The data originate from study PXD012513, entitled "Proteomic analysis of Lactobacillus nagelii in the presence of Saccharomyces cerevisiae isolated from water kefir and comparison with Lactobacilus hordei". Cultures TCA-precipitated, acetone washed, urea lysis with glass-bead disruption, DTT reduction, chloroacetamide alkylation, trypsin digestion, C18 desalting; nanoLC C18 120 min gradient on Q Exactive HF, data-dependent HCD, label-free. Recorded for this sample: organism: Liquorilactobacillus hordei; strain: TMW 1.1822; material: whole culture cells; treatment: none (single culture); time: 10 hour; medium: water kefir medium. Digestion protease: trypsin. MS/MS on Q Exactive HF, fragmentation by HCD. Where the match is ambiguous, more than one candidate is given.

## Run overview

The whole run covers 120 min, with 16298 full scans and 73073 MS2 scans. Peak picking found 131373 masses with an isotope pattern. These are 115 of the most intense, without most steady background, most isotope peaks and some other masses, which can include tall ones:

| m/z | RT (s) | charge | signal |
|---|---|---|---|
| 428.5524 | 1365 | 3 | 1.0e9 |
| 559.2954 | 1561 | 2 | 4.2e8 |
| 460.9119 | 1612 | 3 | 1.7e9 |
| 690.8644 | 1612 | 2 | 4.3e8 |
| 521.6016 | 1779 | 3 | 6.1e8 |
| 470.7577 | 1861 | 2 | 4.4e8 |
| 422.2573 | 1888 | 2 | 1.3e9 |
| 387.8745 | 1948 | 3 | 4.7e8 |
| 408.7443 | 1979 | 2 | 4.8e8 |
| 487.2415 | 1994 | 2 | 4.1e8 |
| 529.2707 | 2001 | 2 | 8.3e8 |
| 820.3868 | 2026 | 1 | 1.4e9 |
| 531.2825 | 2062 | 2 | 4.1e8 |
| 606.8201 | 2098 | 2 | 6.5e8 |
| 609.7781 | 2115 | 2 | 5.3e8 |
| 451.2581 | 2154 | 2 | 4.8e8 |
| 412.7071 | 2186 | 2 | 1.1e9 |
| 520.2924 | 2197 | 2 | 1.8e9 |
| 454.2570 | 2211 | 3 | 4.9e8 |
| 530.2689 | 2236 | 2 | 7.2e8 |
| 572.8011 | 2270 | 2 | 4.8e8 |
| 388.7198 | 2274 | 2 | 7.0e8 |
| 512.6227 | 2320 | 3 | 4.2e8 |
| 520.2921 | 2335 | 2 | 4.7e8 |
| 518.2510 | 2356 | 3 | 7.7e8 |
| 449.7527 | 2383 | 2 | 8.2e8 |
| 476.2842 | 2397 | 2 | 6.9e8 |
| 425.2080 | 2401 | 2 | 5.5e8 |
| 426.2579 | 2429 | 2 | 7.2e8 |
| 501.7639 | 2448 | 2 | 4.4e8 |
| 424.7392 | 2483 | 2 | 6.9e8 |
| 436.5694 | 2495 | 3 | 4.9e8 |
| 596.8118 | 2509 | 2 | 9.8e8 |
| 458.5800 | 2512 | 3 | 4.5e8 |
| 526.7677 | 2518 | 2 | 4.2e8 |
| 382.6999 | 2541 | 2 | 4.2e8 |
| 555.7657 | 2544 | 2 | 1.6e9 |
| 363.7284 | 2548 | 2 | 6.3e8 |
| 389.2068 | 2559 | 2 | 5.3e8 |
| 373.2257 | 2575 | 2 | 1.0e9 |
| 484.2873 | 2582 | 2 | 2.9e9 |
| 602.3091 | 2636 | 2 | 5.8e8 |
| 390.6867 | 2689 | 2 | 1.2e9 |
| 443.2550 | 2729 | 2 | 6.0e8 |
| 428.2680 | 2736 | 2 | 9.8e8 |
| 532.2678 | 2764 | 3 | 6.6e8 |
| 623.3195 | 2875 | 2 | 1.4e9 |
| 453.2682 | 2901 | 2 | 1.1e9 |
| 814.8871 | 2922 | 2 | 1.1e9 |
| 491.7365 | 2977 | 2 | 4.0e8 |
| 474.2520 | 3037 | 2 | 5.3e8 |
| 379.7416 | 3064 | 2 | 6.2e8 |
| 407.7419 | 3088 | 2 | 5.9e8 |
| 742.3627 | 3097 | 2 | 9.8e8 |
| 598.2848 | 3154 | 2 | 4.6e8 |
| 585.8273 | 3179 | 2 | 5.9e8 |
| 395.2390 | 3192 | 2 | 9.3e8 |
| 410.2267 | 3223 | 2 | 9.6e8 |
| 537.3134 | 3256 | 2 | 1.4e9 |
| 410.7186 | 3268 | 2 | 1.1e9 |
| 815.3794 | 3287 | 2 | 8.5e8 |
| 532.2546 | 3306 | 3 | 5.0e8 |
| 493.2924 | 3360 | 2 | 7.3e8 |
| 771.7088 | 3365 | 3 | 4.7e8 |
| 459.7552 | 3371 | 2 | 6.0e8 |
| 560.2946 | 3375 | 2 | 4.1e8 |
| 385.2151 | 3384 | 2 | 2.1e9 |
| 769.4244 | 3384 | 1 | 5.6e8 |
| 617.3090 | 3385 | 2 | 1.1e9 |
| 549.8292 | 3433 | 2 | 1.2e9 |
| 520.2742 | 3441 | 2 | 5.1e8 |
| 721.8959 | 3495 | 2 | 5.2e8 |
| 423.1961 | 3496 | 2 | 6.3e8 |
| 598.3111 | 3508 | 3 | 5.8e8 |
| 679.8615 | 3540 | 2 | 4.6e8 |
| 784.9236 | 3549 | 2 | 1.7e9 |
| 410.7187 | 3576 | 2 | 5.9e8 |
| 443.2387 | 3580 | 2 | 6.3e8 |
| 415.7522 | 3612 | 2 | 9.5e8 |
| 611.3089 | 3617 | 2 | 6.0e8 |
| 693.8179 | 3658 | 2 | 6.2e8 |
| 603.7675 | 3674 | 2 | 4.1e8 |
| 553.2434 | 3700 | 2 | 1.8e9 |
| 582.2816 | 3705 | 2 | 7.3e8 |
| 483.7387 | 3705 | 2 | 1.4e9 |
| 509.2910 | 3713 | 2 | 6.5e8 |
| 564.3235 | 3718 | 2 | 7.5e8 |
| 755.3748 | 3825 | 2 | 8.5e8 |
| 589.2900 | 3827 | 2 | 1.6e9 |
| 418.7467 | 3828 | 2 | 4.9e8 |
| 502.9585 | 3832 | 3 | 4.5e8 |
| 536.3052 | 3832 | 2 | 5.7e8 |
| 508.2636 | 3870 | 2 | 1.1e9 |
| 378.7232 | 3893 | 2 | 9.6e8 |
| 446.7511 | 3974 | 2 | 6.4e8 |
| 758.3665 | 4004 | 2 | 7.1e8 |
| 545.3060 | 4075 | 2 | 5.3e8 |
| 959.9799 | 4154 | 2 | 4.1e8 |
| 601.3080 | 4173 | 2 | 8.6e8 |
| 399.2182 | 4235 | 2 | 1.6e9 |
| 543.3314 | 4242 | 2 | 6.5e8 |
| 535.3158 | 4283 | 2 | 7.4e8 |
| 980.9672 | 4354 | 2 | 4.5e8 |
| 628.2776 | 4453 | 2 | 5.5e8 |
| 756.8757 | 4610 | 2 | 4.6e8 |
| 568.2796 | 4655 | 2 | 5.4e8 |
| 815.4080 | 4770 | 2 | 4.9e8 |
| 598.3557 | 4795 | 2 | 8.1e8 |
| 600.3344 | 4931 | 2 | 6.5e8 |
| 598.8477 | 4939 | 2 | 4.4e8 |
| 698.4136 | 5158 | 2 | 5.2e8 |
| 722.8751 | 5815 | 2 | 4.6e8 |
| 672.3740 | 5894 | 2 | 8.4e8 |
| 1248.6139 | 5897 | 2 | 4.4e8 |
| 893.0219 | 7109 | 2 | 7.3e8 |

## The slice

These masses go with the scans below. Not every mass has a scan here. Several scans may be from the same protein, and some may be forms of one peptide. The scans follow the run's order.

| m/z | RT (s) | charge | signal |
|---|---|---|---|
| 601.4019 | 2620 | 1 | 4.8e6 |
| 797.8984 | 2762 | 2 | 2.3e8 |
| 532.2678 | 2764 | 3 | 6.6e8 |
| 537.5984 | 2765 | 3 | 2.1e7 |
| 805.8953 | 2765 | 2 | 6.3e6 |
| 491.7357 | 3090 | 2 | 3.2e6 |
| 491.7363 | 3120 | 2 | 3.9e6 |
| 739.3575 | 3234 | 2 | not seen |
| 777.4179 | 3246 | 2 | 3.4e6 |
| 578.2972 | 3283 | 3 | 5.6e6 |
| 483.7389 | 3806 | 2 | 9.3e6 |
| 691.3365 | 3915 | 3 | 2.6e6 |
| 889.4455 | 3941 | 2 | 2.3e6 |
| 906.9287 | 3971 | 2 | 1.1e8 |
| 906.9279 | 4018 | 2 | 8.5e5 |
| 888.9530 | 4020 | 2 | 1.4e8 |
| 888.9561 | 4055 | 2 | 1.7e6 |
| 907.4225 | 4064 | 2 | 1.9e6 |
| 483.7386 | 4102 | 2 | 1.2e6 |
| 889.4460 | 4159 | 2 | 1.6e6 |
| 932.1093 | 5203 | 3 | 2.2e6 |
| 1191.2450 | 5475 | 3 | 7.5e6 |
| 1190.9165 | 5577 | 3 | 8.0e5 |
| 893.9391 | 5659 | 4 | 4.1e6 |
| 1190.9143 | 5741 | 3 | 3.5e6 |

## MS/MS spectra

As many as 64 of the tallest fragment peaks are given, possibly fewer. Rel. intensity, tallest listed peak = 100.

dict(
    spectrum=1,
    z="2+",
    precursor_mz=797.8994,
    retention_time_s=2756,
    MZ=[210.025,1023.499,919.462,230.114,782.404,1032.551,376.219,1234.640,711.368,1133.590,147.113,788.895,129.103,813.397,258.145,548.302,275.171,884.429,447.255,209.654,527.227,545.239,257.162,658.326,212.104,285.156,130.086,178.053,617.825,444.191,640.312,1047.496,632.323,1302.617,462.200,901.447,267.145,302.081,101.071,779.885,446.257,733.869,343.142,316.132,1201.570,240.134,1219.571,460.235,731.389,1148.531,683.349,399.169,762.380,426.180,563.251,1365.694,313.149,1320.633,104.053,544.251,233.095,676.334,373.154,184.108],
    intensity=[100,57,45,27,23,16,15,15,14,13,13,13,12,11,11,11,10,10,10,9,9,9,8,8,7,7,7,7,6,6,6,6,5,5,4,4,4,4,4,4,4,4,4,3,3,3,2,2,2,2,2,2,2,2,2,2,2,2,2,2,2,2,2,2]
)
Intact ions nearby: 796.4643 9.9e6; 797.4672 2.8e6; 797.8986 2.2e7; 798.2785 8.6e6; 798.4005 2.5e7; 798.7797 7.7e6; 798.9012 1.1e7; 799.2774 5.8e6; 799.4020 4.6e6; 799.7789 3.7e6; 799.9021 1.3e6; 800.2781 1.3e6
ID: AGTMTTIHAYTATQK (prob. 99%)
Ions assigned: 919.462 = y8 | 230.114 = b3 | 782.404 = y7 | 1032.551 = y9 | 376.219 = y3 | 1234.640 = y11 | 711.368 = y6 | 1133.590 = y10 | 147.113 = y1 | 788.895 = prec-H2O 2+ | 129.103 = y1-H2O | 813.397 = b8 | 258.145 = y2-NH3 | 548.302 = y5 | 275.171 = y2 | 884.429 = b9 | 447.255 = y4 | 545.239 = b6-H2O | 257.162 = y2-H2O | 658.326 = b7-H2O | 212.104 = b3-H2O | 130.086 = y1-NH3 | 617.825 = y11 2+ | 444.191 = b5-H2O | 1047.496 = b10 | 1302.617 = b13-H2O | 462.200 = b5 | 901.447 = y8-H2O | 101.071 = a2 | 733.869 = y13 2+ | 343.142 = b4-H2O | 1201.570 = b12-H2O | 1219.571 = b12 | 460.235 = y8 2+ | 1148.531 = b11 | 683.349 = y12 2+ | 762.380 = y14 2+ | 563.251 = b6 | 1365.694 = y12 | 1320.633 = b13 | 104.053 = immonium M | 233.095 = int. TM | 676.334 = b7

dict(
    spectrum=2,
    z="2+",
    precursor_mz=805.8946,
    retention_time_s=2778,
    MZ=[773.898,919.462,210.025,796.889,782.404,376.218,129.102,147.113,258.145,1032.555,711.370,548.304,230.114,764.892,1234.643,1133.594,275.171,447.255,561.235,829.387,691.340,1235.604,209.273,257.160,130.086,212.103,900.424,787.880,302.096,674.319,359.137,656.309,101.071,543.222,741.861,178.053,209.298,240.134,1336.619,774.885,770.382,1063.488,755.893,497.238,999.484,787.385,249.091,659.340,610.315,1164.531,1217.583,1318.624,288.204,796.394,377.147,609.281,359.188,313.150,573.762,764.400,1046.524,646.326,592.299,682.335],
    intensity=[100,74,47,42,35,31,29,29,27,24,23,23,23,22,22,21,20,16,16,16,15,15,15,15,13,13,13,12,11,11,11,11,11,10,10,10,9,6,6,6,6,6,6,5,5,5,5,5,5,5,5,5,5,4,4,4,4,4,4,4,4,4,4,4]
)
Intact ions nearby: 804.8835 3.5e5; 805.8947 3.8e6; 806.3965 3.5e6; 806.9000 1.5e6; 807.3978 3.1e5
Compared with scan 1, this peptide measures about 15.99 Da heavier. The peaks in common include that scan's y4, y5, y6, y7, y8, y9, y10 and y11. Moved by the same mass: that scan's b8 to 829.387, b9 to 900.424, b10 to 1063.488, b11 to 1164.531, b13 to 1336.619.
ID: AGTM(+15.99)TTIHAYTATQK (prob. 99%)
Ions assigned: 773.898 = prec-CH4SO 2+ | 919.462 = y8 | 796.889 = prec-H2O 2+ | 782.404 = y7 | 376.218 = y3 | 129.102 = y1-H2O | 147.113 = y1 | 258.145 = y2-NH3 | 1032.555 = y9 | 711.370 = y6 | 548.304 = y5 | 230.114 = b3 | 1234.643 = y11 | 1133.594 = y10 | 275.171 = y2 | 447.255 = y4 | 561.235 = b6-H2O | 829.387 = b8 | 691.340 = y12 2+ | 257.160 = y2-H2O | 130.086 = y1-NH3 | 212.103 = b3-H2O | 900.424 = b9 | 674.319 = b7-H2O | 359.137 = b4-H2O | 101.071 = a2 | 741.861 = y13 2+ | 1336.619 = b13 | 770.382 = y14 2+ | 1063.488 = b10 | 999.484 = b10-CH4SO | 249.091 = int. TM(+15.99) | 659.340 = y12-CH4SO 2+ | 1164.531 = b11 | 377.147 = b4 | 609.281 = b12-H2O 2+ | 313.150 = b4-CH4SO | 573.762 = b11-H2O 2+ | 764.400 = y7-H2O | 682.335 = y12-H2O 2+

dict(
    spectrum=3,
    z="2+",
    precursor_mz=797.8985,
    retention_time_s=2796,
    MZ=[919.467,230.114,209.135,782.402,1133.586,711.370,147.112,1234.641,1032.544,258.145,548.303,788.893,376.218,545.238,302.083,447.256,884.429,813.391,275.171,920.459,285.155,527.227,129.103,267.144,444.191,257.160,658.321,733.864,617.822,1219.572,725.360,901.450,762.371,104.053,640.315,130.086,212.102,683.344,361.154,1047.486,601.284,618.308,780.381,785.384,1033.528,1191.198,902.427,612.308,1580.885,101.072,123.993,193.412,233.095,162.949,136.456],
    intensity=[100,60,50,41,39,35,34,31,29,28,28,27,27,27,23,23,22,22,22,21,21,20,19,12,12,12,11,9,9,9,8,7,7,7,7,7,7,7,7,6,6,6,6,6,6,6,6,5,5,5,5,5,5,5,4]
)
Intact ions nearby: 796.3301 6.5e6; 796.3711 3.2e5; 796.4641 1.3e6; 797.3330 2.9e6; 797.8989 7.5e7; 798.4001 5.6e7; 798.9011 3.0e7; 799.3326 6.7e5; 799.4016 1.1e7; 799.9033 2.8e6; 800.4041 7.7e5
Same precursor as scan 1. The peaks in common include that scan's y8, y9, y10, y11, y11 2+, y12 2+, y13 2+ and y14 2+.
ID: AGTMTTIHAYTATQK (prob. 99%)
Ions assigned: 919.467 = y8 | 230.114 = b3 | 782.402 = y7 | 1133.586 = y10 | 711.370 = y6 | 147.112 = y1 | 1234.641 = y11 | 1032.544 = y9 | 258.145 = y2-NH3 | 548.303 = y5 | 788.893 = prec-H2O 2+ | 376.218 = y3 | 545.238 = b6-H2O | 447.256 = y4 | 884.429 = b9 | 813.391 = b8 | 275.171 = y2 | 129.103 = y1-H2O | 444.191 = b5-H2O | 257.160 = y2-H2O | 658.321 = b7-H2O | 733.864 = y13 2+ | 617.822 = y11 2+ | 1219.572 = b12 | 725.360 = y13-NH3 2+ | 901.450 = y8-H2O | 762.371 = y14 2+ | 104.053 = immonium M | 130.086 = y1-NH3 | 212.102 = b3-H2O | 683.344 = y12 2+ | 361.154 = b4 | 1047.486 = b10 | 601.284 = b12-H2O 2+ | 902.427 = y8-NH3 | 101.072 = a2 | 233.095 = int. TM

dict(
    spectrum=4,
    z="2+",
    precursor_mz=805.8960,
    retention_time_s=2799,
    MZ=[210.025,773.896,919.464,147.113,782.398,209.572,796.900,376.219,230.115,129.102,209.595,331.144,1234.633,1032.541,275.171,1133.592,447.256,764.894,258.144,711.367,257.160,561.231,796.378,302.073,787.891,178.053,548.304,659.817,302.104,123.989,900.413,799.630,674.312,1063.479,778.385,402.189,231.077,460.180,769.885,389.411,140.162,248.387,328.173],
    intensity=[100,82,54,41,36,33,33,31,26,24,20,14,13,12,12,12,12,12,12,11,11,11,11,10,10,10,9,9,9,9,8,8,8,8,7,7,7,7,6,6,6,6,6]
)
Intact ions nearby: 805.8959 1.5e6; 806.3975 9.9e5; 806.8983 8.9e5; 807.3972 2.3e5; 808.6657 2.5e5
The same precursor as scan 2 and at about the same time. Shared peaks include that scan's y4, y5, y6, y7, y8, y9, y10 and y11.
ID: AGTM(+15.99)TTIHAYTATQK (prob. 99%)
Ions assigned: 773.896 = prec-CH4SO 2+ | 919.464 = y8 | 147.113 = y1 | 782.398 = y7 | 796.900 = prec-H2O 2+ | 376.219 = y3 | 230.115 = b3 | 129.102 = y1-H2O | 1234.633 = y11 | 1032.541 = y9 | 275.171 = y2 | 1133.592 = y10 | 447.256 = y4 | 258.144 = y2-NH3 | 711.367 = y6 | 257.160 = y2-H2O | 561.231 = b6-H2O | 548.304 = y5 | 659.817 = b13-H2O 2+ | 900.413 = b9 | 674.312 = b7-H2O | 1063.479 = b10 | 460.180 = b5-H2O

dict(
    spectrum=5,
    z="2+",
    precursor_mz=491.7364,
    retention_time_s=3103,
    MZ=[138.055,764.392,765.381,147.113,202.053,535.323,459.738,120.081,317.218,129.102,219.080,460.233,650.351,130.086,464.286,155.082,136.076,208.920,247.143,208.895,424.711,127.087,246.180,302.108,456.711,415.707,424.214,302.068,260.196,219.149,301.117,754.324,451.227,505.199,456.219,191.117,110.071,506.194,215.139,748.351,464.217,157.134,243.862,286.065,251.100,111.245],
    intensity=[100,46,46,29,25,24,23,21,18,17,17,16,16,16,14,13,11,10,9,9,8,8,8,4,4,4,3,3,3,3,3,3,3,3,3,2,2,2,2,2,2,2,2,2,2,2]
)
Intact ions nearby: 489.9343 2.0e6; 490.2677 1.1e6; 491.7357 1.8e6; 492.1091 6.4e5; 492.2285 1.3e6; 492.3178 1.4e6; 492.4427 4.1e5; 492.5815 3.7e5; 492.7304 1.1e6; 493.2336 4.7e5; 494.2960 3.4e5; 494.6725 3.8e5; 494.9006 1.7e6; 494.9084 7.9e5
ID: AM(+15.99)NDAFGIK (prob. 99%)
Ions assigned: 764.392 = y7 | 147.113 = y1 | 535.323 = y5 | 459.738 = prec-CH4SO 2+ | 120.081 = immonium F | 317.218 = y3 | 129.102 = y1-H2O | 219.080 = b2 | 650.351 = y6 | 130.086 = y1-NH3 | 464.286 = y4 | 155.082 = b2-CH4SO | 260.196 = y2 | 456.219 = y8 2+

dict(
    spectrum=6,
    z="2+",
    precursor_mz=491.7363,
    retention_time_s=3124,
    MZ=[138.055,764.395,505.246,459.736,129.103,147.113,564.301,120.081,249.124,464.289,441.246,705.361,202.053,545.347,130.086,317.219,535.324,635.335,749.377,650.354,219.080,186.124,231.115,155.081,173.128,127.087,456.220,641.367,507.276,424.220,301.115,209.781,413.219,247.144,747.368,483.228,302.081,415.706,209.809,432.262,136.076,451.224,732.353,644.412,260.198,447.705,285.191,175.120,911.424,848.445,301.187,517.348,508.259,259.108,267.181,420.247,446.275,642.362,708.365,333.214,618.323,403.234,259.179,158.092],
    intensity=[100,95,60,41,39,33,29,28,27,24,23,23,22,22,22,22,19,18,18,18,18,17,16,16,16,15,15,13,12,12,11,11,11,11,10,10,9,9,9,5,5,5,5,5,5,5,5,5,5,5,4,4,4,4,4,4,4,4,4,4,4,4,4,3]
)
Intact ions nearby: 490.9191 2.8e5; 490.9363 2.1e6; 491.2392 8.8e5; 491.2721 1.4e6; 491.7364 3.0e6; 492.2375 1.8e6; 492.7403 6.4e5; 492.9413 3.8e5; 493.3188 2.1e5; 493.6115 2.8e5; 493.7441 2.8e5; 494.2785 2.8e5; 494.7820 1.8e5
The same precursor as scan 5 and at about the same time. Recurring here: that scan's y1, y2, y3, y4, y5, y6, y7 and y8 2+.
ID: AM(+15.99)NDAFGIK (prob. 99%)
Ions assigned: 764.395 = y7 | 459.736 = prec-CH4SO 2+ | 129.103 = y1-H2O | 147.113 = y1 | 120.081 = immonium F | 464.289 = y4 | 130.086 = y1-NH3 | 317.219 = y3 | 535.324 = y5 | 650.354 = y6 | 219.080 = b2 | 155.081 = b2-CH4SO | 456.220 = y8 2+ | 424.220 = y8-CH4SO 2+ | 301.115 = int. NDA | 747.368 = y7-NH3 | 483.228 = prec-NH3 2+ | 260.198 = y2 | 447.705 = y8-NH3 2+ | 911.424 = y8 | 446.275 = y4-H2O

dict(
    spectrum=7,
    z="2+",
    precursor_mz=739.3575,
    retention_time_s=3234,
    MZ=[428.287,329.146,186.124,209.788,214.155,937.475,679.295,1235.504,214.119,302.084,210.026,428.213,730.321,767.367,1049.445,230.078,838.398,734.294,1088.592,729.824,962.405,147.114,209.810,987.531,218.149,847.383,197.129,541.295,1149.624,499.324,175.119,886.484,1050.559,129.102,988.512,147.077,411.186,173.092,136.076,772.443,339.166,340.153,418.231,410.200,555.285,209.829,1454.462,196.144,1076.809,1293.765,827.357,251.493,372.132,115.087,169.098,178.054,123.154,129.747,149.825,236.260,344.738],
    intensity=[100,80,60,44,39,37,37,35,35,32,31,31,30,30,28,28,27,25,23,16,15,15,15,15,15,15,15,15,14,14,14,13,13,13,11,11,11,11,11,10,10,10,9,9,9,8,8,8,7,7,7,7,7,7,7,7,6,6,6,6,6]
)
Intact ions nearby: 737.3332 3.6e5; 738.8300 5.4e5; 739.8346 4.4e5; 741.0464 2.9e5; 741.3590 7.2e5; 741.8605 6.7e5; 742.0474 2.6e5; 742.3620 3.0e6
ID: AASC(+57.02)TTNC(+57.02)LAPLAK (prob. 99%)
Ions assigned: 428.287 = y4 | 1088.592 = y10 | 147.114 = y1 | 987.531 = y9 | 218.149 = y2 | 499.324 = y5 | 886.484 = y8 | 129.102 = y1-H2O | 772.443 = y7 | 372.132 = b4-H2O | 115.087 = a2

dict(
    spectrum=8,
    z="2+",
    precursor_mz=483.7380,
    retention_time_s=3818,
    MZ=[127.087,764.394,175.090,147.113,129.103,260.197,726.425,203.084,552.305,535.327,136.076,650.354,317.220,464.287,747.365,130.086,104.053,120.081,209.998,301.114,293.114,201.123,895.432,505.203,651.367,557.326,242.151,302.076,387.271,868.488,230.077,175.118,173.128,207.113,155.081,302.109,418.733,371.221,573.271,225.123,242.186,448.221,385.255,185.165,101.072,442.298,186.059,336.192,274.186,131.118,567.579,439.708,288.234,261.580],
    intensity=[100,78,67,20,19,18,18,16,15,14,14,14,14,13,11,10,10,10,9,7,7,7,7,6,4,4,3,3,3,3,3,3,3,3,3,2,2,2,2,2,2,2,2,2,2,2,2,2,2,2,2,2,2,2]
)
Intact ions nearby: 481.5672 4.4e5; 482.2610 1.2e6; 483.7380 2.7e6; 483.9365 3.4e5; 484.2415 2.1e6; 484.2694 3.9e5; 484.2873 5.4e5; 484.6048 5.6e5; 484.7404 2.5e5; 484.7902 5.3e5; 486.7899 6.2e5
Compared with scan 6, the neutral mass is about 16.00 Da lighter. The peaks in common include scan 6's y1, y2, y3, y4, y5, y6 and y7. Shifted by that mass, divided by the ion's charge: that scan's b2 to 203.084, y8 to 895.432, y8 2+ to 448.221.
ID: AMNDAFGIK (prob. 99%)
Ions assigned: 764.394 = y7 | 175.090 = a2 | 147.113 = y1 | 129.103 = y1-H2O | 260.197 = y2 | 203.084 = b2 | 535.327 = y5 | 650.354 = y6 | 317.220 = y3 | 464.287 = y4 | 747.365 = y7-NH3 | 130.086 = y1-NH3 | 104.053 = immonium M | 120.081 = immonium F | 301.114 = int. NDA | 895.432 = y8 | 230.077 = int. ND | 242.186 = y2-H2O | 448.221 = y8 2+ | 439.708 = y8-NH3 2+

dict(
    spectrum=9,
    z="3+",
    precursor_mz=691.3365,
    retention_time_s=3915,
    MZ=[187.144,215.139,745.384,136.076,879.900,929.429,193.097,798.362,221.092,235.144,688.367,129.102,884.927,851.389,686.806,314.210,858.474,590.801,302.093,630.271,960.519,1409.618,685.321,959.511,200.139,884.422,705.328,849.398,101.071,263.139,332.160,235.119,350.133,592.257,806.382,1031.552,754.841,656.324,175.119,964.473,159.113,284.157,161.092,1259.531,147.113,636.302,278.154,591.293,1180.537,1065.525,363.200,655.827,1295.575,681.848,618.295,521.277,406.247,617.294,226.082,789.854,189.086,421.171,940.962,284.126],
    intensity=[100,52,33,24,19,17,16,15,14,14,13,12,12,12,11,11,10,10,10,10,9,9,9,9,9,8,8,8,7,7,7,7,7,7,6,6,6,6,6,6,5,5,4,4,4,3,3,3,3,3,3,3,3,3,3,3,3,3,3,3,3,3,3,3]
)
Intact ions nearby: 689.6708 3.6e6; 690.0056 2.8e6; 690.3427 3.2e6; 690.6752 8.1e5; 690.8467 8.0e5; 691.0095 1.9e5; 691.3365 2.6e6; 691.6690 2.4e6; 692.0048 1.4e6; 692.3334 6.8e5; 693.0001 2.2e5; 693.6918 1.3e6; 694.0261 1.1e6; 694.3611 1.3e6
ID: MKTIVYSVNDDTLTNDDK (prob. 90%)
Ions assigned: 136.076 = immonium Y | 129.102 = y1-H2O | 685.321 = prec-H2O 3+ | 705.328 = y6 | 592.257 = y5 | 806.382 = y7 | 147.113 = y1 | 189.086 = y3 2+

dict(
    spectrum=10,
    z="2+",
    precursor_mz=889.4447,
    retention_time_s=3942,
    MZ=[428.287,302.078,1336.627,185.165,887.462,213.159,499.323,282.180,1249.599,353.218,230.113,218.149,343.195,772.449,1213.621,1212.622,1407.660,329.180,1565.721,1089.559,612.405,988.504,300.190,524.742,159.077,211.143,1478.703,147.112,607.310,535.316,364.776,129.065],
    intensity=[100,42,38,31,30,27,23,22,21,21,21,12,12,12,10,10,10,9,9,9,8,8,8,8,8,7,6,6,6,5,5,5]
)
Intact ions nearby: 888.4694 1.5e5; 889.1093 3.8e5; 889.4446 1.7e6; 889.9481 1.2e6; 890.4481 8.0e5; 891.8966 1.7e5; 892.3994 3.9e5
Against scan 7, this peptide measures about 300.17 Da heavier. Shared peaks include that scan's y1, y2, y4, y5 and y7.
ID: IVSAASC(+57.02)TTN(+0.98)C(+57.02)LAPLAK (prob. 99%)
Ions assigned: 428.287 = y4 | 1336.627 = y12 | 185.165 = a2 | 887.462 = y8 | 213.159 = b2 | 499.323 = y5 | 282.180 = b3-H2O | 1249.599 = y11 | 353.218 = b4-H2O | 230.113 = int. SAA | 218.149 = y2 | 772.449 = y7 | 1407.660 = y13 | 329.180 = int. VSAA | 1565.721 = y15 | 1089.559 = y10 | 612.405 = y6 | 988.504 = y9 | 300.190 = b3 | 159.077 = int. SA | 211.143 = int. PL | 1478.703 = y14 | 147.112 = y1

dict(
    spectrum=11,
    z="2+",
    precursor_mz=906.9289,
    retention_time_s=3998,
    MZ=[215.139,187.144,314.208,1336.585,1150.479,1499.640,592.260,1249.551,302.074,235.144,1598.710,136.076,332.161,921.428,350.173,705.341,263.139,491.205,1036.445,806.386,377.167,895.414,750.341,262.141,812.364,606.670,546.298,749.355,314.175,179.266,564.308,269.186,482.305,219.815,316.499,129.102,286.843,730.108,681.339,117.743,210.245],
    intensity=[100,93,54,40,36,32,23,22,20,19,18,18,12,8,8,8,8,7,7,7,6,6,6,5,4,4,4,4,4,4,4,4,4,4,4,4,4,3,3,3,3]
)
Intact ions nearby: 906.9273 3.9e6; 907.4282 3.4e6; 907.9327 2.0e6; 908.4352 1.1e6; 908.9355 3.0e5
Against scan 9, the neutral mass is about 259.14 Da lighter. Shared peaks include that scan's y5, y6 and y7.
ID: TIVYSVNDDTLTNDDK (prob. 99%)
Ions assigned: 215.139 = b2 | 187.144 = a2 | 314.208 = b3 | 1336.585 = y12 | 1150.479 = y10 | 1499.640 = y13 | 592.260 = y5 | 1249.551 = y11 | 235.144 = int. VY-CO | 1598.710 = y14 | 136.076 = immonium Y | 332.161 = int. VYS-H2O | 921.428 = y8 | 350.173 = int. VYS | 705.341 = y6 | 263.139 = int. VY | 491.205 = y4 | 1036.445 = y9 | 806.386 = y7 | 377.167 = y3 | 750.341 = y13 2+ | 262.141 = y2 | 546.298 = b5-H2O | 564.308 = b5 | 129.102 = y1-H2O

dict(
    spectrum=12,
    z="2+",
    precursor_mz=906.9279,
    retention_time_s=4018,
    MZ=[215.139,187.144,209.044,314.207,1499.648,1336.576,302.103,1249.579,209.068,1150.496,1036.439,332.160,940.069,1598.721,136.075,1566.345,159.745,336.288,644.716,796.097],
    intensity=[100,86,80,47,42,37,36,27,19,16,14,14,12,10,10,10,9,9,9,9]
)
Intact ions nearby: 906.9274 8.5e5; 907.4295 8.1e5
The same precursor as scan 11 and at about the same time. The peaks in common include that scan's b2, b3, y9, y10, y12, y13 and y14.
ID: TIVYSVNDDTLTNDDK (prob. 90%)
Ions assigned: 215.139 = b2 | 187.144 = a2 | 314.207 = b3 | 1499.648 = y13 | 1336.576 = y12 | 1150.496 = y10 | 1036.439 = y9 | 1598.721 = y14 | 136.075 = immonium Y

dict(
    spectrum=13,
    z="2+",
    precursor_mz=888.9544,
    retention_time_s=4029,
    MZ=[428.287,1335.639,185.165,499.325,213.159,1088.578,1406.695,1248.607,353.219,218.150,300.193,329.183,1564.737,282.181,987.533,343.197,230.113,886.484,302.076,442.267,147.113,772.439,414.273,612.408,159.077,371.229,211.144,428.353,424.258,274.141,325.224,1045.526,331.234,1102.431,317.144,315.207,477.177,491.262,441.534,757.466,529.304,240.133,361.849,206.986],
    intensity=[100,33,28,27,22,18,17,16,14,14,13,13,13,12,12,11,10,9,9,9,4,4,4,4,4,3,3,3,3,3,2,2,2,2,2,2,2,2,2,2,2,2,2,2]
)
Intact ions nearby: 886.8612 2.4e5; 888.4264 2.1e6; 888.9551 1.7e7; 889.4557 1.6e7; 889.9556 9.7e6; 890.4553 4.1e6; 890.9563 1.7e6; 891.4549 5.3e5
Compared with scan 10, this peptide measures about 0.98 Da lighter. Recurring here: that scan's b2, b3, y1, y2, y4, y5, y6 and y7. Moved by the same mass: that scan's y8 to 886.484, y9 to 987.533, y10 to 1088.578, y11 to 1248.607, y12 to 1335.639.
ID: IVSAASC(+57.02)TTNC(+57.02)LAPLAK (prob. 99%)
Ions assigned: 428.287 = y4 | 1335.639 = y12 | 185.165 = a2 | 499.325 = y5 | 213.159 = b2 | 1088.578 = y10 | 1248.607 = y11 | 353.219 = b4-H2O | 218.150 = y2 | 300.193 = b3 | 329.183 = int. VSAA | 1564.737 = y15 | 282.181 = b3-H2O | 987.533 = y9 | 230.113 = int. SAA | 886.484 = y8 | 442.267 = b5 | 147.113 = y1 | 772.439 = y7 | 414.273 = a5 | 612.408 = y6 | 159.077 = int. SA | 371.229 = b4 | 211.144 = int. PL | 424.258 = b5-H2O | 331.234 = y3 | 317.144 = int. TTN | 477.177 = int. C(+57.02)TTN

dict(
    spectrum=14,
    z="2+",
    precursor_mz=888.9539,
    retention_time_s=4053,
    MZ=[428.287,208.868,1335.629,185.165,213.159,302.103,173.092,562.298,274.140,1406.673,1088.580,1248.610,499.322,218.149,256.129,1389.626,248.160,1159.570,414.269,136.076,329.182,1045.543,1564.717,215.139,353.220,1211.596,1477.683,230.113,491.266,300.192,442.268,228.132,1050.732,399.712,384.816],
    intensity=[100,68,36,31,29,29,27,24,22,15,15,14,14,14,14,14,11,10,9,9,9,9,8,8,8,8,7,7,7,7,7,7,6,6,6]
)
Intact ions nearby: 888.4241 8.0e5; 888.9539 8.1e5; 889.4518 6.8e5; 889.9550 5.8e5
The same precursor as scan 13 and at about the same time. Recurring here: scan 13's b5, y2, y4, y5, y10, y11, y12 and y15.
ID: IVSAASC(+57.02)TTNC(+57.02)LAPLAK (prob. 99%)
Ions assigned: 428.287 = y4 | 1335.629 = y12 | 185.165 = a2 | 213.159 = b2 | 1406.673 = y13 | 1088.580 = y10 | 1248.610 = y11 | 499.322 = y5 | 218.149 = y2 | 1389.626 = y13-NH3 | 414.269 = a5 | 329.182 = int. VSAA | 1564.717 = y15 | 353.220 = b4-H2O | 230.113 = int. SAA | 300.192 = b3 | 442.268 = b5

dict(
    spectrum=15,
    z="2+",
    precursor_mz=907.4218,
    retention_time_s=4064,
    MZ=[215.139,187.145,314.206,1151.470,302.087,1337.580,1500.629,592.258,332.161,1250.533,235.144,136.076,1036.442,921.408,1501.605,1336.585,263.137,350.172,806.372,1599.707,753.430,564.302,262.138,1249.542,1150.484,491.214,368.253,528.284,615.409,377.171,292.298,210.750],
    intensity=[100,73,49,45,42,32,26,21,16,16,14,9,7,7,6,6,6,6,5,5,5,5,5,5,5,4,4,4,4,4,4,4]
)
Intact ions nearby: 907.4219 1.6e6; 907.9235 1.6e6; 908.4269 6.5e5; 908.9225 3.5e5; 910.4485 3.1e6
Relative to scan 11, the neutral mass is about 0.99 Da heavier. Recurring here: that scan's b3, b5, y2, y3, y4, y5, y8 and y9. Shifted by that mass: that scan's y10 to 1151.470, y11 to 1250.533, y12 to 1337.580, y13 to 1500.629, y14 to 1599.707.
ID: TIVYSVN(+0.98)DDTLTNDDK (prob. 99%)
Ions assigned: 215.139 = b2 | 187.145 = a2 | 314.206 = b3 | 1151.470 = y10 | 1337.580 = y12 | 1500.629 = y13 | 592.258 = y5 | 332.161 = int. VYS-H2O | 1250.533 = y11 | 235.144 = int. VY-CO | 136.076 = immonium Y | 1036.442 = y9 | 921.408 = y8 | 263.137 = int. VY | 350.172 = int. VYS | 1599.707 = y14 | 564.302 = b5 | 262.138 = y2 | 491.214 = y4 | 377.171 = y3

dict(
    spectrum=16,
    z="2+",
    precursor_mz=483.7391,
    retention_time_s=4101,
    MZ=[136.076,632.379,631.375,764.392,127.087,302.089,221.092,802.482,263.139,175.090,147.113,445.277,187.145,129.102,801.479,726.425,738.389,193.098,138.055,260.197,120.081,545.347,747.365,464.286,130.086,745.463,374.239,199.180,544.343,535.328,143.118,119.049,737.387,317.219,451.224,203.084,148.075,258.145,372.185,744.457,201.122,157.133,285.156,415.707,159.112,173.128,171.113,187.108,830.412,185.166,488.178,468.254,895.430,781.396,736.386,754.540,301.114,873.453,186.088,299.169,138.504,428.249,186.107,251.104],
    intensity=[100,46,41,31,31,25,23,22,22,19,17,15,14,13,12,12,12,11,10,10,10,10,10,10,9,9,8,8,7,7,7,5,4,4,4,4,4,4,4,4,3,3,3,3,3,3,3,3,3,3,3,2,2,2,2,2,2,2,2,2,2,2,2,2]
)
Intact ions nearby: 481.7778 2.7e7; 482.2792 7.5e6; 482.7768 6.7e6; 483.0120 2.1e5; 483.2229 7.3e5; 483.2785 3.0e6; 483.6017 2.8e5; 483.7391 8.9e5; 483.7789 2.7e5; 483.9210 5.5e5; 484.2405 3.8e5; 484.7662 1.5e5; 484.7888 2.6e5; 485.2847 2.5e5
Same precursor as scan 8, but 5 min later. The peaks in common include scan 8's b2, y1, y2, y3, y4, y5, y7 and y8.
ID: AMNDAFGIK (prob. 99%)
Ions assigned: 764.392 = y7 | 175.090 = a2 | 147.113 = y1 | 129.102 = y1-H2O | 260.197 = y2 | 120.081 = immonium F | 747.365 = y7-NH3 | 464.286 = y4 | 130.086 = y1-NH3 | 535.328 = y5 | 317.219 = y3 | 203.084 = b2 | 895.430 = y8
Probable co-eluting peptide: YGISVANLK/2 at m/z 482.77, with 221.092 = b2 | 374.239 = y3 | 445.277 = y4 | 544.343 = y5 | 631.375 = y6 | 744.457 = y7 | 801.479 = y8

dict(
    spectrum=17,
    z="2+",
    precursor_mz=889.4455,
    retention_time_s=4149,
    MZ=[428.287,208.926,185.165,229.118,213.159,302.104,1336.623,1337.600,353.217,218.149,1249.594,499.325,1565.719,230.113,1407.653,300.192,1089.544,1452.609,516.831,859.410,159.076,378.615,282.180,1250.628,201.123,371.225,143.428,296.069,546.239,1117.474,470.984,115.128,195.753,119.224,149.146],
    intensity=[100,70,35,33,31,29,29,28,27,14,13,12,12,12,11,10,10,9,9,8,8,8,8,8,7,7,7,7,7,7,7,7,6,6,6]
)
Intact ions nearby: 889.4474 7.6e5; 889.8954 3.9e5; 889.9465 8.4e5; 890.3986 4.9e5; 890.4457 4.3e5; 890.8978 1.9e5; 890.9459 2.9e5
Same precursor as scan 10, but 3 min later. The peaks in common include that scan's y2, y4, y5, y10, y11, y12, y13 and y15.
ID: IVSAASC(+57.02)TTN(+0.98)C(+57.02)LAPLAK (prob. 90%)
Ions assigned: 428.287 = y4 | 185.165 = a2 | 213.159 = b2 | 1336.623 = y12 | 353.217 = b4-H2O | 218.149 = y2 | 1249.594 = y11 | 499.325 = y5 | 1565.719 = y15 | 230.113 = int. SAA | 1407.653 = y13 | 300.192 = b3 | 1089.544 = y10 | 159.076 = int. SA | 282.180 = b3-H2O | 201.123 = y2-NH3 | 371.225 = b4

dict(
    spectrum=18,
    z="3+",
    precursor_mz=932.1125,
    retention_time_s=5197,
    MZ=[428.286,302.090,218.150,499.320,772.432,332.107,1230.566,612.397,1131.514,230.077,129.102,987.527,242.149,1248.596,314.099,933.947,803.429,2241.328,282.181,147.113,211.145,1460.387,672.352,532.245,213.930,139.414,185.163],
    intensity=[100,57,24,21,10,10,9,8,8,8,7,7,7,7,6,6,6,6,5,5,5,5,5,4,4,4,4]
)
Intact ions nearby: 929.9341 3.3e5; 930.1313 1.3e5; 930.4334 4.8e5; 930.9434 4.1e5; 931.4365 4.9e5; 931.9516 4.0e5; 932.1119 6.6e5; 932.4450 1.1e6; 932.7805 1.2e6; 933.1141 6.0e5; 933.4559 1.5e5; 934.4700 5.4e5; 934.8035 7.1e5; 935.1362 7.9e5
Relative to scan 13, the neutral mass is about 1017.42 Da heavier. Shared peaks include that scan's y1, y2, y4, y5, y6, y7, y9 and y11. Shifted by that mass: that scan's b2 to 1230.566 (b11 here).
ID: DDTLTNDDKIVSAASC(+57.02)TTNC(+57.02)LAPLAK (prob. 90%)
Ions assigned: 428.286 = y4 | 218.150 = y2 | 499.320 = y5 | 772.432 = y7 | 332.107 = b3 | 1230.566 = b11 | 612.397 = y6 | 1131.514 = b10 | 230.077 = int. ND | 129.102 = y1-H2O | 987.527 = y9 | 1248.596 = y11 | 314.099 = b3-H2O | 282.181 = int. LAP | 147.113 = y1 | 211.145 = int. PL

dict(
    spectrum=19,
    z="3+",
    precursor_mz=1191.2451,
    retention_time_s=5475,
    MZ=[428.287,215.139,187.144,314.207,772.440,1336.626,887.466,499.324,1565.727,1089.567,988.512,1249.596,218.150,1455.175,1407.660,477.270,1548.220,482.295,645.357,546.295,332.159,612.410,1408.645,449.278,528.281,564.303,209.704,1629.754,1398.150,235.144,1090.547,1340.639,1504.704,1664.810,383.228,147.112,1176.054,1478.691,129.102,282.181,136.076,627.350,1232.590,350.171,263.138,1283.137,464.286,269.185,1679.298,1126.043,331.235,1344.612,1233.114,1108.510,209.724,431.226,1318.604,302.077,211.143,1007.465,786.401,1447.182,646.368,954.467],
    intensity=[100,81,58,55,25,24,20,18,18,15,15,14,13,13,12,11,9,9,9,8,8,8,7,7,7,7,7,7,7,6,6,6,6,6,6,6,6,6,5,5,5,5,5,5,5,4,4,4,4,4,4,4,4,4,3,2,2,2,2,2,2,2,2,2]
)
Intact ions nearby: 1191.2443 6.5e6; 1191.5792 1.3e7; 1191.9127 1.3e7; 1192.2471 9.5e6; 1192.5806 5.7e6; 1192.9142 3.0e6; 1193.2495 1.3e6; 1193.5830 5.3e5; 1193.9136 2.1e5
Relative to scan 15, this peptide measures about 1757.88 Da heavier. The peaks in common include that scan's b2, b3 and b5.
ID: TIVYSVNDDTLTNDDKIVSAASC(+57.02)TTN(+0.98)C(+57.02)LAPLAK (prob. 99%)
Ions assigned: 428.287 = y4 | 215.139 = b2 | 187.144 = a2 | 314.207 = b3 | 772.440 = y7 | 1336.626 = y12 | 887.466 = y8 | 499.324 = y5 | 1565.727 = y15 | 1089.567 = y10 | 988.512 = y9 | 1249.596 = y11 | 218.150 = y2 | 1455.175 = y27 2+ | 1407.660 = y13 | 477.270 = b4 | 1548.220 = y29 2+ | 482.295 = y5-NH3 | 645.357 = b6-H2O | 546.295 = b5-H2O | 332.159 = int. VYS-H2O | 612.410 = y6 | 449.278 = a4 | 564.303 = b5 | 1629.754 = y30 2+ | 1398.150 = y26 2+ | 235.144 = int. VY-CO | 1340.639 = y25 2+ | 1504.704 = y28 2+ | 1664.810 = y16 | 147.112 = y1 | 1176.054 = y22 2+ | 1478.691 = y14 | 129.102 = y1-H2O | 282.181 = int. LAP | 136.076 = immonium Y | 1232.590 = y23 2+ | 350.171 = int. VYS | 263.138 = int. VY | 1283.137 = y24 2+ | 1679.298 = y31 2+ | 331.235 = y3 | 1108.510 = b10 | 1318.604 = y12-H2O | 211.143 = int. PL | 1007.465 = b9 | 954.467 = b17 2+

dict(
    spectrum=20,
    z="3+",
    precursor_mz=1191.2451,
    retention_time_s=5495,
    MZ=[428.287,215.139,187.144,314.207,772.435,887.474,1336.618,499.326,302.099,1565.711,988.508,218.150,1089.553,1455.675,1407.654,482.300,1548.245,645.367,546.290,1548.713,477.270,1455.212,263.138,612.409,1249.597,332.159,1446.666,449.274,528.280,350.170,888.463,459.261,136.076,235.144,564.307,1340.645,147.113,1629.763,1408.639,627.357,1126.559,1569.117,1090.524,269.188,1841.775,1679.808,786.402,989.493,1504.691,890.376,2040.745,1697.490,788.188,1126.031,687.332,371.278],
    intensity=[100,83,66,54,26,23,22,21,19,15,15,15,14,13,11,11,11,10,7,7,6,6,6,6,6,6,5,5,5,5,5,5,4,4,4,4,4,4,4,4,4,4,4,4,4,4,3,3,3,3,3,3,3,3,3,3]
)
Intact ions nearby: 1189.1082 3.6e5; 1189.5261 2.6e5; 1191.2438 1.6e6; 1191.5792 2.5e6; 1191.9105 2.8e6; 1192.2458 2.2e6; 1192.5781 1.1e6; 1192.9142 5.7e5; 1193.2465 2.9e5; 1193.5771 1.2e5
The same precursor as scan 19 and at about the same time. Shared peaks include scan 19's y11, y12, y13, y15, y25 2+, y28 2+, y29 2+ and y30 2+.
ID: TIVYSVNDDTLTNDDKIVSAASC(+57.02)TTN(+0.98)C(+57.02)LAPLAK (prob. 99%)
Ions assigned: 428.287 = y4 | 215.139 = b2 | 187.144 = a2 | 314.207 = b3 | 772.435 = y7 | 887.474 = y8 | 1336.618 = y12 | 499.326 = y5 | 1565.711 = y15 | 988.508 = y9 | 218.150 = y2 | 1089.553 = y10 | 1407.654 = y13 | 482.300 = y5-NH3 | 1548.245 = y29 2+ | 645.367 = b6-H2O | 546.290 = b5-H2O | 1548.713 = y15-NH3 | 477.270 = b4 | 263.138 = int. VY | 612.409 = y6 | 1249.597 = y11 | 332.159 = int. VYS-H2O | 1446.666 = y27-NH3 2+ | 449.274 = a4 | 350.170 = int. VYS | 459.261 = b4-H2O | 136.076 = immonium Y | 235.144 = int. VY-CO | 564.307 = b5 | 1340.645 = y25 2+ | 147.113 = y1 | 1629.763 = y30 2+ | 1090.524 = b10-H2O | 1504.691 = y28 2+

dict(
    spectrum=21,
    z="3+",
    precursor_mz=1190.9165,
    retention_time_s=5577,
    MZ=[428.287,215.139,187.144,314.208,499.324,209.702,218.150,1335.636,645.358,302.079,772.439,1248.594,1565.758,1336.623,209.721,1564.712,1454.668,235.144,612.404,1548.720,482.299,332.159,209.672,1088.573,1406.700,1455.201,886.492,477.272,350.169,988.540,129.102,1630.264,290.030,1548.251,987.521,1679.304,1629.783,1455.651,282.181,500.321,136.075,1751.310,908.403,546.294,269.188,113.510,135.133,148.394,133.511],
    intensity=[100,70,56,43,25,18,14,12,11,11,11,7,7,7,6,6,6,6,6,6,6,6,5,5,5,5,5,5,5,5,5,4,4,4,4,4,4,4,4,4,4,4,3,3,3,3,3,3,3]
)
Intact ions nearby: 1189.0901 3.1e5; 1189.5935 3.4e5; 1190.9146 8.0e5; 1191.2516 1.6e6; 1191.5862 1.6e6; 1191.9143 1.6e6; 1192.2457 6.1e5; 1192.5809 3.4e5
Compared with scan 19, this peptide measures about 0.99 Da lighter. The peaks in common include scan 19's b2, b3, b4, y2, y4, y5, y6 and y7. Moved by the same mass: scan 19's y8 to 886.492, y9 to 987.521, y10 to 1088.573, y11 to 1248.594, y12 to 1335.636.
ID: TIVYSVNDDTLTNDDKIVSAASC(+57.02)TTNC(+57.02)LAPLAK (prob. 90%)
Ions assigned: 428.287 = y4 | 215.139 = b2 | 187.144 = a2 | 314.208 = b3 | 499.324 = y5 | 218.150 = y2 | 1335.636 = y12 | 645.358 = b6-H2O | 772.439 = y7 | 1248.594 = y11 | 1454.668 = y27 2+ | 612.404 = y6 | 482.299 = y5-NH3 | 332.159 = int. VYS-H2O | 1088.573 = y10 | 1406.700 = y13 | 886.492 = y8 | 477.272 = b4 | 350.169 = int. VYS | 129.102 = y1-H2O | 987.521 = y9 | 282.181 = int. LAP | 136.075 = immonium Y | 546.294 = b5-H2O

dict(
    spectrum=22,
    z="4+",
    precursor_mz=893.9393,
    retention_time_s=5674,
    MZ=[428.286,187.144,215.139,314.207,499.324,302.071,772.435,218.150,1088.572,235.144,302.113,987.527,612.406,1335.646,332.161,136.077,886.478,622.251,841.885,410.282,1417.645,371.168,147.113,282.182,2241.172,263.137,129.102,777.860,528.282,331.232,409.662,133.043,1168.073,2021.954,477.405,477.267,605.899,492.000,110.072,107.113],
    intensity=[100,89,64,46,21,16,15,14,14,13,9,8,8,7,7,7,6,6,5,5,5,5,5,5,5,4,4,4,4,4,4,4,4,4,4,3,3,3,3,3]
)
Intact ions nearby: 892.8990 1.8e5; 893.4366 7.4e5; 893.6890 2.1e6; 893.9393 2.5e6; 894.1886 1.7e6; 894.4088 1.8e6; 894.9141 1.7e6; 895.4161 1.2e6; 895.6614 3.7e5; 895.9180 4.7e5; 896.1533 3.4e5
ID: TIVYSVNDDTLTNDDKIVSAASC(+57.02)TTNC(+57.02)LAPLAK isolated at M+2 (prob. 85%)
Ions assigned: 428.286 = y4 | 187.144 = a2 | 215.139 = b2 | 314.207 = b3 | 499.324 = y5 | 772.435 = y7 | 218.150 = y2 | 1088.572 = y10 | 235.144 = int. VY-CO | 987.527 = y9 | 612.406 = y6 | 1335.646 = y12 | 136.077 = immonium Y | 886.478 = y8 | 147.113 = y1 | 282.182 = int. LAP | 263.137 = int. VY | 129.102 = y1-H2O | 331.232 = y3 | 133.043 = immonium C(cam) | 477.267 = b4

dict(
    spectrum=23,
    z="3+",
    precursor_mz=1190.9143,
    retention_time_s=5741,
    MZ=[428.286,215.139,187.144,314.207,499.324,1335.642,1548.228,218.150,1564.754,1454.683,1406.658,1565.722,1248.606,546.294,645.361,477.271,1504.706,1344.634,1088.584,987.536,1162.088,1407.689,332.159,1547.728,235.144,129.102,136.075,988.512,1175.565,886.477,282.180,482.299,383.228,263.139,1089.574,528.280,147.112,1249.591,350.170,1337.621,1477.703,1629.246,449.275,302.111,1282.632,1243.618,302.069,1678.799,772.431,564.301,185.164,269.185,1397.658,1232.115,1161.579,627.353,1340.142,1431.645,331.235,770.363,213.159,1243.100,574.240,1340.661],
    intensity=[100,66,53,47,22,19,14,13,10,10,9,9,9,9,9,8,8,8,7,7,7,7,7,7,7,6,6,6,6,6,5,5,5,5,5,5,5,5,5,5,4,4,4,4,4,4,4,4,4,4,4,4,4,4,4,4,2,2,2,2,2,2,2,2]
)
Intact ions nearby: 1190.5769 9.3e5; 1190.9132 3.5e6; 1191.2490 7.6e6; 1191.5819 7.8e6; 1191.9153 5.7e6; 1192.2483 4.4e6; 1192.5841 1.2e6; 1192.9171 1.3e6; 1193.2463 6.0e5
Same precursor as scan 21, but 3 min later. Recurring here: scan 21's y5, y7, y8, y9, y10, y11, y12 and y27 2+.
ID: TIVYSVNDDTLTNDDKIVSAASC(+57.02)TTNC(+57.02)LAPLAK (prob. 99%)
Ions assigned: 428.286 = y4 | 215.139 = b2 | 187.144 = a2 | 314.207 = b3 | 499.324 = y5 | 1335.642 = y12 | 1548.228 = y29 2+ iso1 | 218.150 = y2 | 1564.754 = y15 | 1454.683 = y27 2+ | 1406.658 = y13 | 1248.606 = y11 | 546.294 = b5-H2O | 645.361 = b6-H2O | 477.271 = b4 | 1088.584 = y10 | 987.536 = y9 | 1162.088 = b22 2+ | 332.159 = int. VYS-H2O | 1547.728 = y29 2+ | 235.144 = int. VY-CO | 129.102 = y1-H2O | 136.075 = immonium Y | 1175.565 = y22 2+ | 886.477 = y8 | 282.180 = int. LAP | 482.299 = y5-NH3 | 263.139 = int. VY | 147.112 = y1 | 350.170 = int. VYS | 1477.703 = y14 | 1629.246 = y30 2+ | 449.275 = a4 | 1282.632 = y24 2+ | 1678.799 = y31 2+ | 772.431 = y7 | 564.301 = b5 | 185.164 = int. IV-CO | 1397.658 = y26 2+ | 1232.115 = y23 2+ | 1340.142 = y25 2+ | 331.235 = y3 | 213.159 = int. IV

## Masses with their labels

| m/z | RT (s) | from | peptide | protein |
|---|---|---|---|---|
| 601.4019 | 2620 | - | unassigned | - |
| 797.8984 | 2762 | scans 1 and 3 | AGTMTTIHAYTATQK | Glyceraldehyde-3-phosphate dehydrogenase (A0A3Q8CSH0) |
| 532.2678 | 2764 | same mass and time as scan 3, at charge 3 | AGTMTTIHAYTATQK | Glyceraldehyde-3-phosphate dehydrogenase (A0A3Q8CSH0) |
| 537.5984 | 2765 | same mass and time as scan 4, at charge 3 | AGTM(+15.99)TTIHAYTATQK | Glyceraldehyde-3-phosphate dehydrogenase (A0A3Q8CSH0) |
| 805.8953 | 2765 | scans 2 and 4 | AGTM(+15.99)TTIHAYTATQK | Glyceraldehyde-3-phosphate dehydrogenase (A0A3Q8CSH0) |
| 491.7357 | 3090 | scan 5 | AM(+15.99)NDAFGIK | Glyceraldehyde-3-phosphate dehydrogenase (A0A3Q8CSH0) |
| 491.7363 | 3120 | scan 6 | AM(+15.99)NDAFGIK | Glyceraldehyde-3-phosphate dehydrogenase (A0A3Q8CSH0) |
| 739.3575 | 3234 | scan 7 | AASC(+57.02)TTNC(+57.02)LAPLAK | Glyceraldehyde-3-phosphate dehydrogenase (A0A3Q8CSH0) |
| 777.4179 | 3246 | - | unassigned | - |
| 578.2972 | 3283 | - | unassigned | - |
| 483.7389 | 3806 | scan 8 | AMNDAFGIK | Glyceraldehyde-3-phosphate dehydrogenase (A0A3Q8CSH0) |
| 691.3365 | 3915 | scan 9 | MKTIVYSVNDDTLTNDDK | Glyceraldehyde-3-phosphate dehydrogenase (A0A3Q8CSH0) |
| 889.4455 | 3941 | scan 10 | IVSAASC(+57.02)TTN(+0.98)C(+57.02)LAPLAK | Glyceraldehyde-3-phosphate dehydrogenase (A0A3Q8CSH0) |
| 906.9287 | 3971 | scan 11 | TIVYSVNDDTLTNDDK | Glyceraldehyde-3-phosphate dehydrogenase (A0A3Q8CSH0) |
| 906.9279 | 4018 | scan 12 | TIVYSVNDDTLTNDDK | Glyceraldehyde-3-phosphate dehydrogenase (A0A3Q8CSH0) |
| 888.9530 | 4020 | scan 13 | IVSAASC(+57.02)TTNC(+57.02)LAPLAK | Glyceraldehyde-3-phosphate dehydrogenase (A0A3Q8CSH0) |
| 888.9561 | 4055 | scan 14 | IVSAASC(+57.02)TTNC(+57.02)LAPLAK | Glyceraldehyde-3-phosphate dehydrogenase (A0A3Q8CSH0) |
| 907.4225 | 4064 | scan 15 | TIVYSVN(+0.98)DDTLTNDDK | Glyceraldehyde-3-phosphate dehydrogenase (A0A3Q8CSH0) |
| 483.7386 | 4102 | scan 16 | AMNDAFGIK | Glyceraldehyde-3-phosphate dehydrogenase (A0A3Q8CSH0) |
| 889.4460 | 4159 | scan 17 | IVSAASC(+57.02)TTN(+0.98)C(+57.02)LAPLAK | Glyceraldehyde-3-phosphate dehydrogenase (A0A3Q8CSH0) |
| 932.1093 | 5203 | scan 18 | DDTLTNDDKIVSAASC(+57.02)TTNC(+57.02)LAPLAK | Glyceraldehyde-3-phosphate dehydrogenase (A0A3Q8CSH0) |
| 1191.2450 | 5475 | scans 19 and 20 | TIVYSVNDDTLTNDDKIVSAASC(+57.02)TTN(+0.98)C(+57.02)LAPLAK | Glyceraldehyde-3-phosphate dehydrogenase (A0A3Q8CSH0) |
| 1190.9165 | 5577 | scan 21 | TIVYSVNDDTLTNDDKIVSAASC(+57.02)TTNC(+57.02)LAPLAK | Glyceraldehyde-3-phosphate dehydrogenase (A0A3Q8CSH0) |
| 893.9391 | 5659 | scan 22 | TIVYSVNDDTLTNDDKIVSAASC(+57.02)TTNC(+57.02)LAPLAK isolated at M+2 | Glyceraldehyde-3-phosphate dehydrogenase (A0A3Q8CSH0) |
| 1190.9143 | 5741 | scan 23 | TIVYSVNDDTLTNDDKIVSAASC(+57.02)TTNC(+57.02)LAPLAK | Glyceraldehyde-3-phosphate dehydrogenase (A0A3Q8CSH0) |

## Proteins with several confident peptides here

- Scans 1, 2, 3, 4, 5, 6, 7, 8, 9, 10, 11, 12, 13, 14, 15, 16, 17, 18, 19, 20, 21, 22 and 23: 8 peptides of Glyceraldehyde-3-phosphate dehydrogenase (BSQ49_03160, A0A3Q8CSH0, Liquorilactobacillus hordei). These scans cover residues 128-186 of its 337 residues.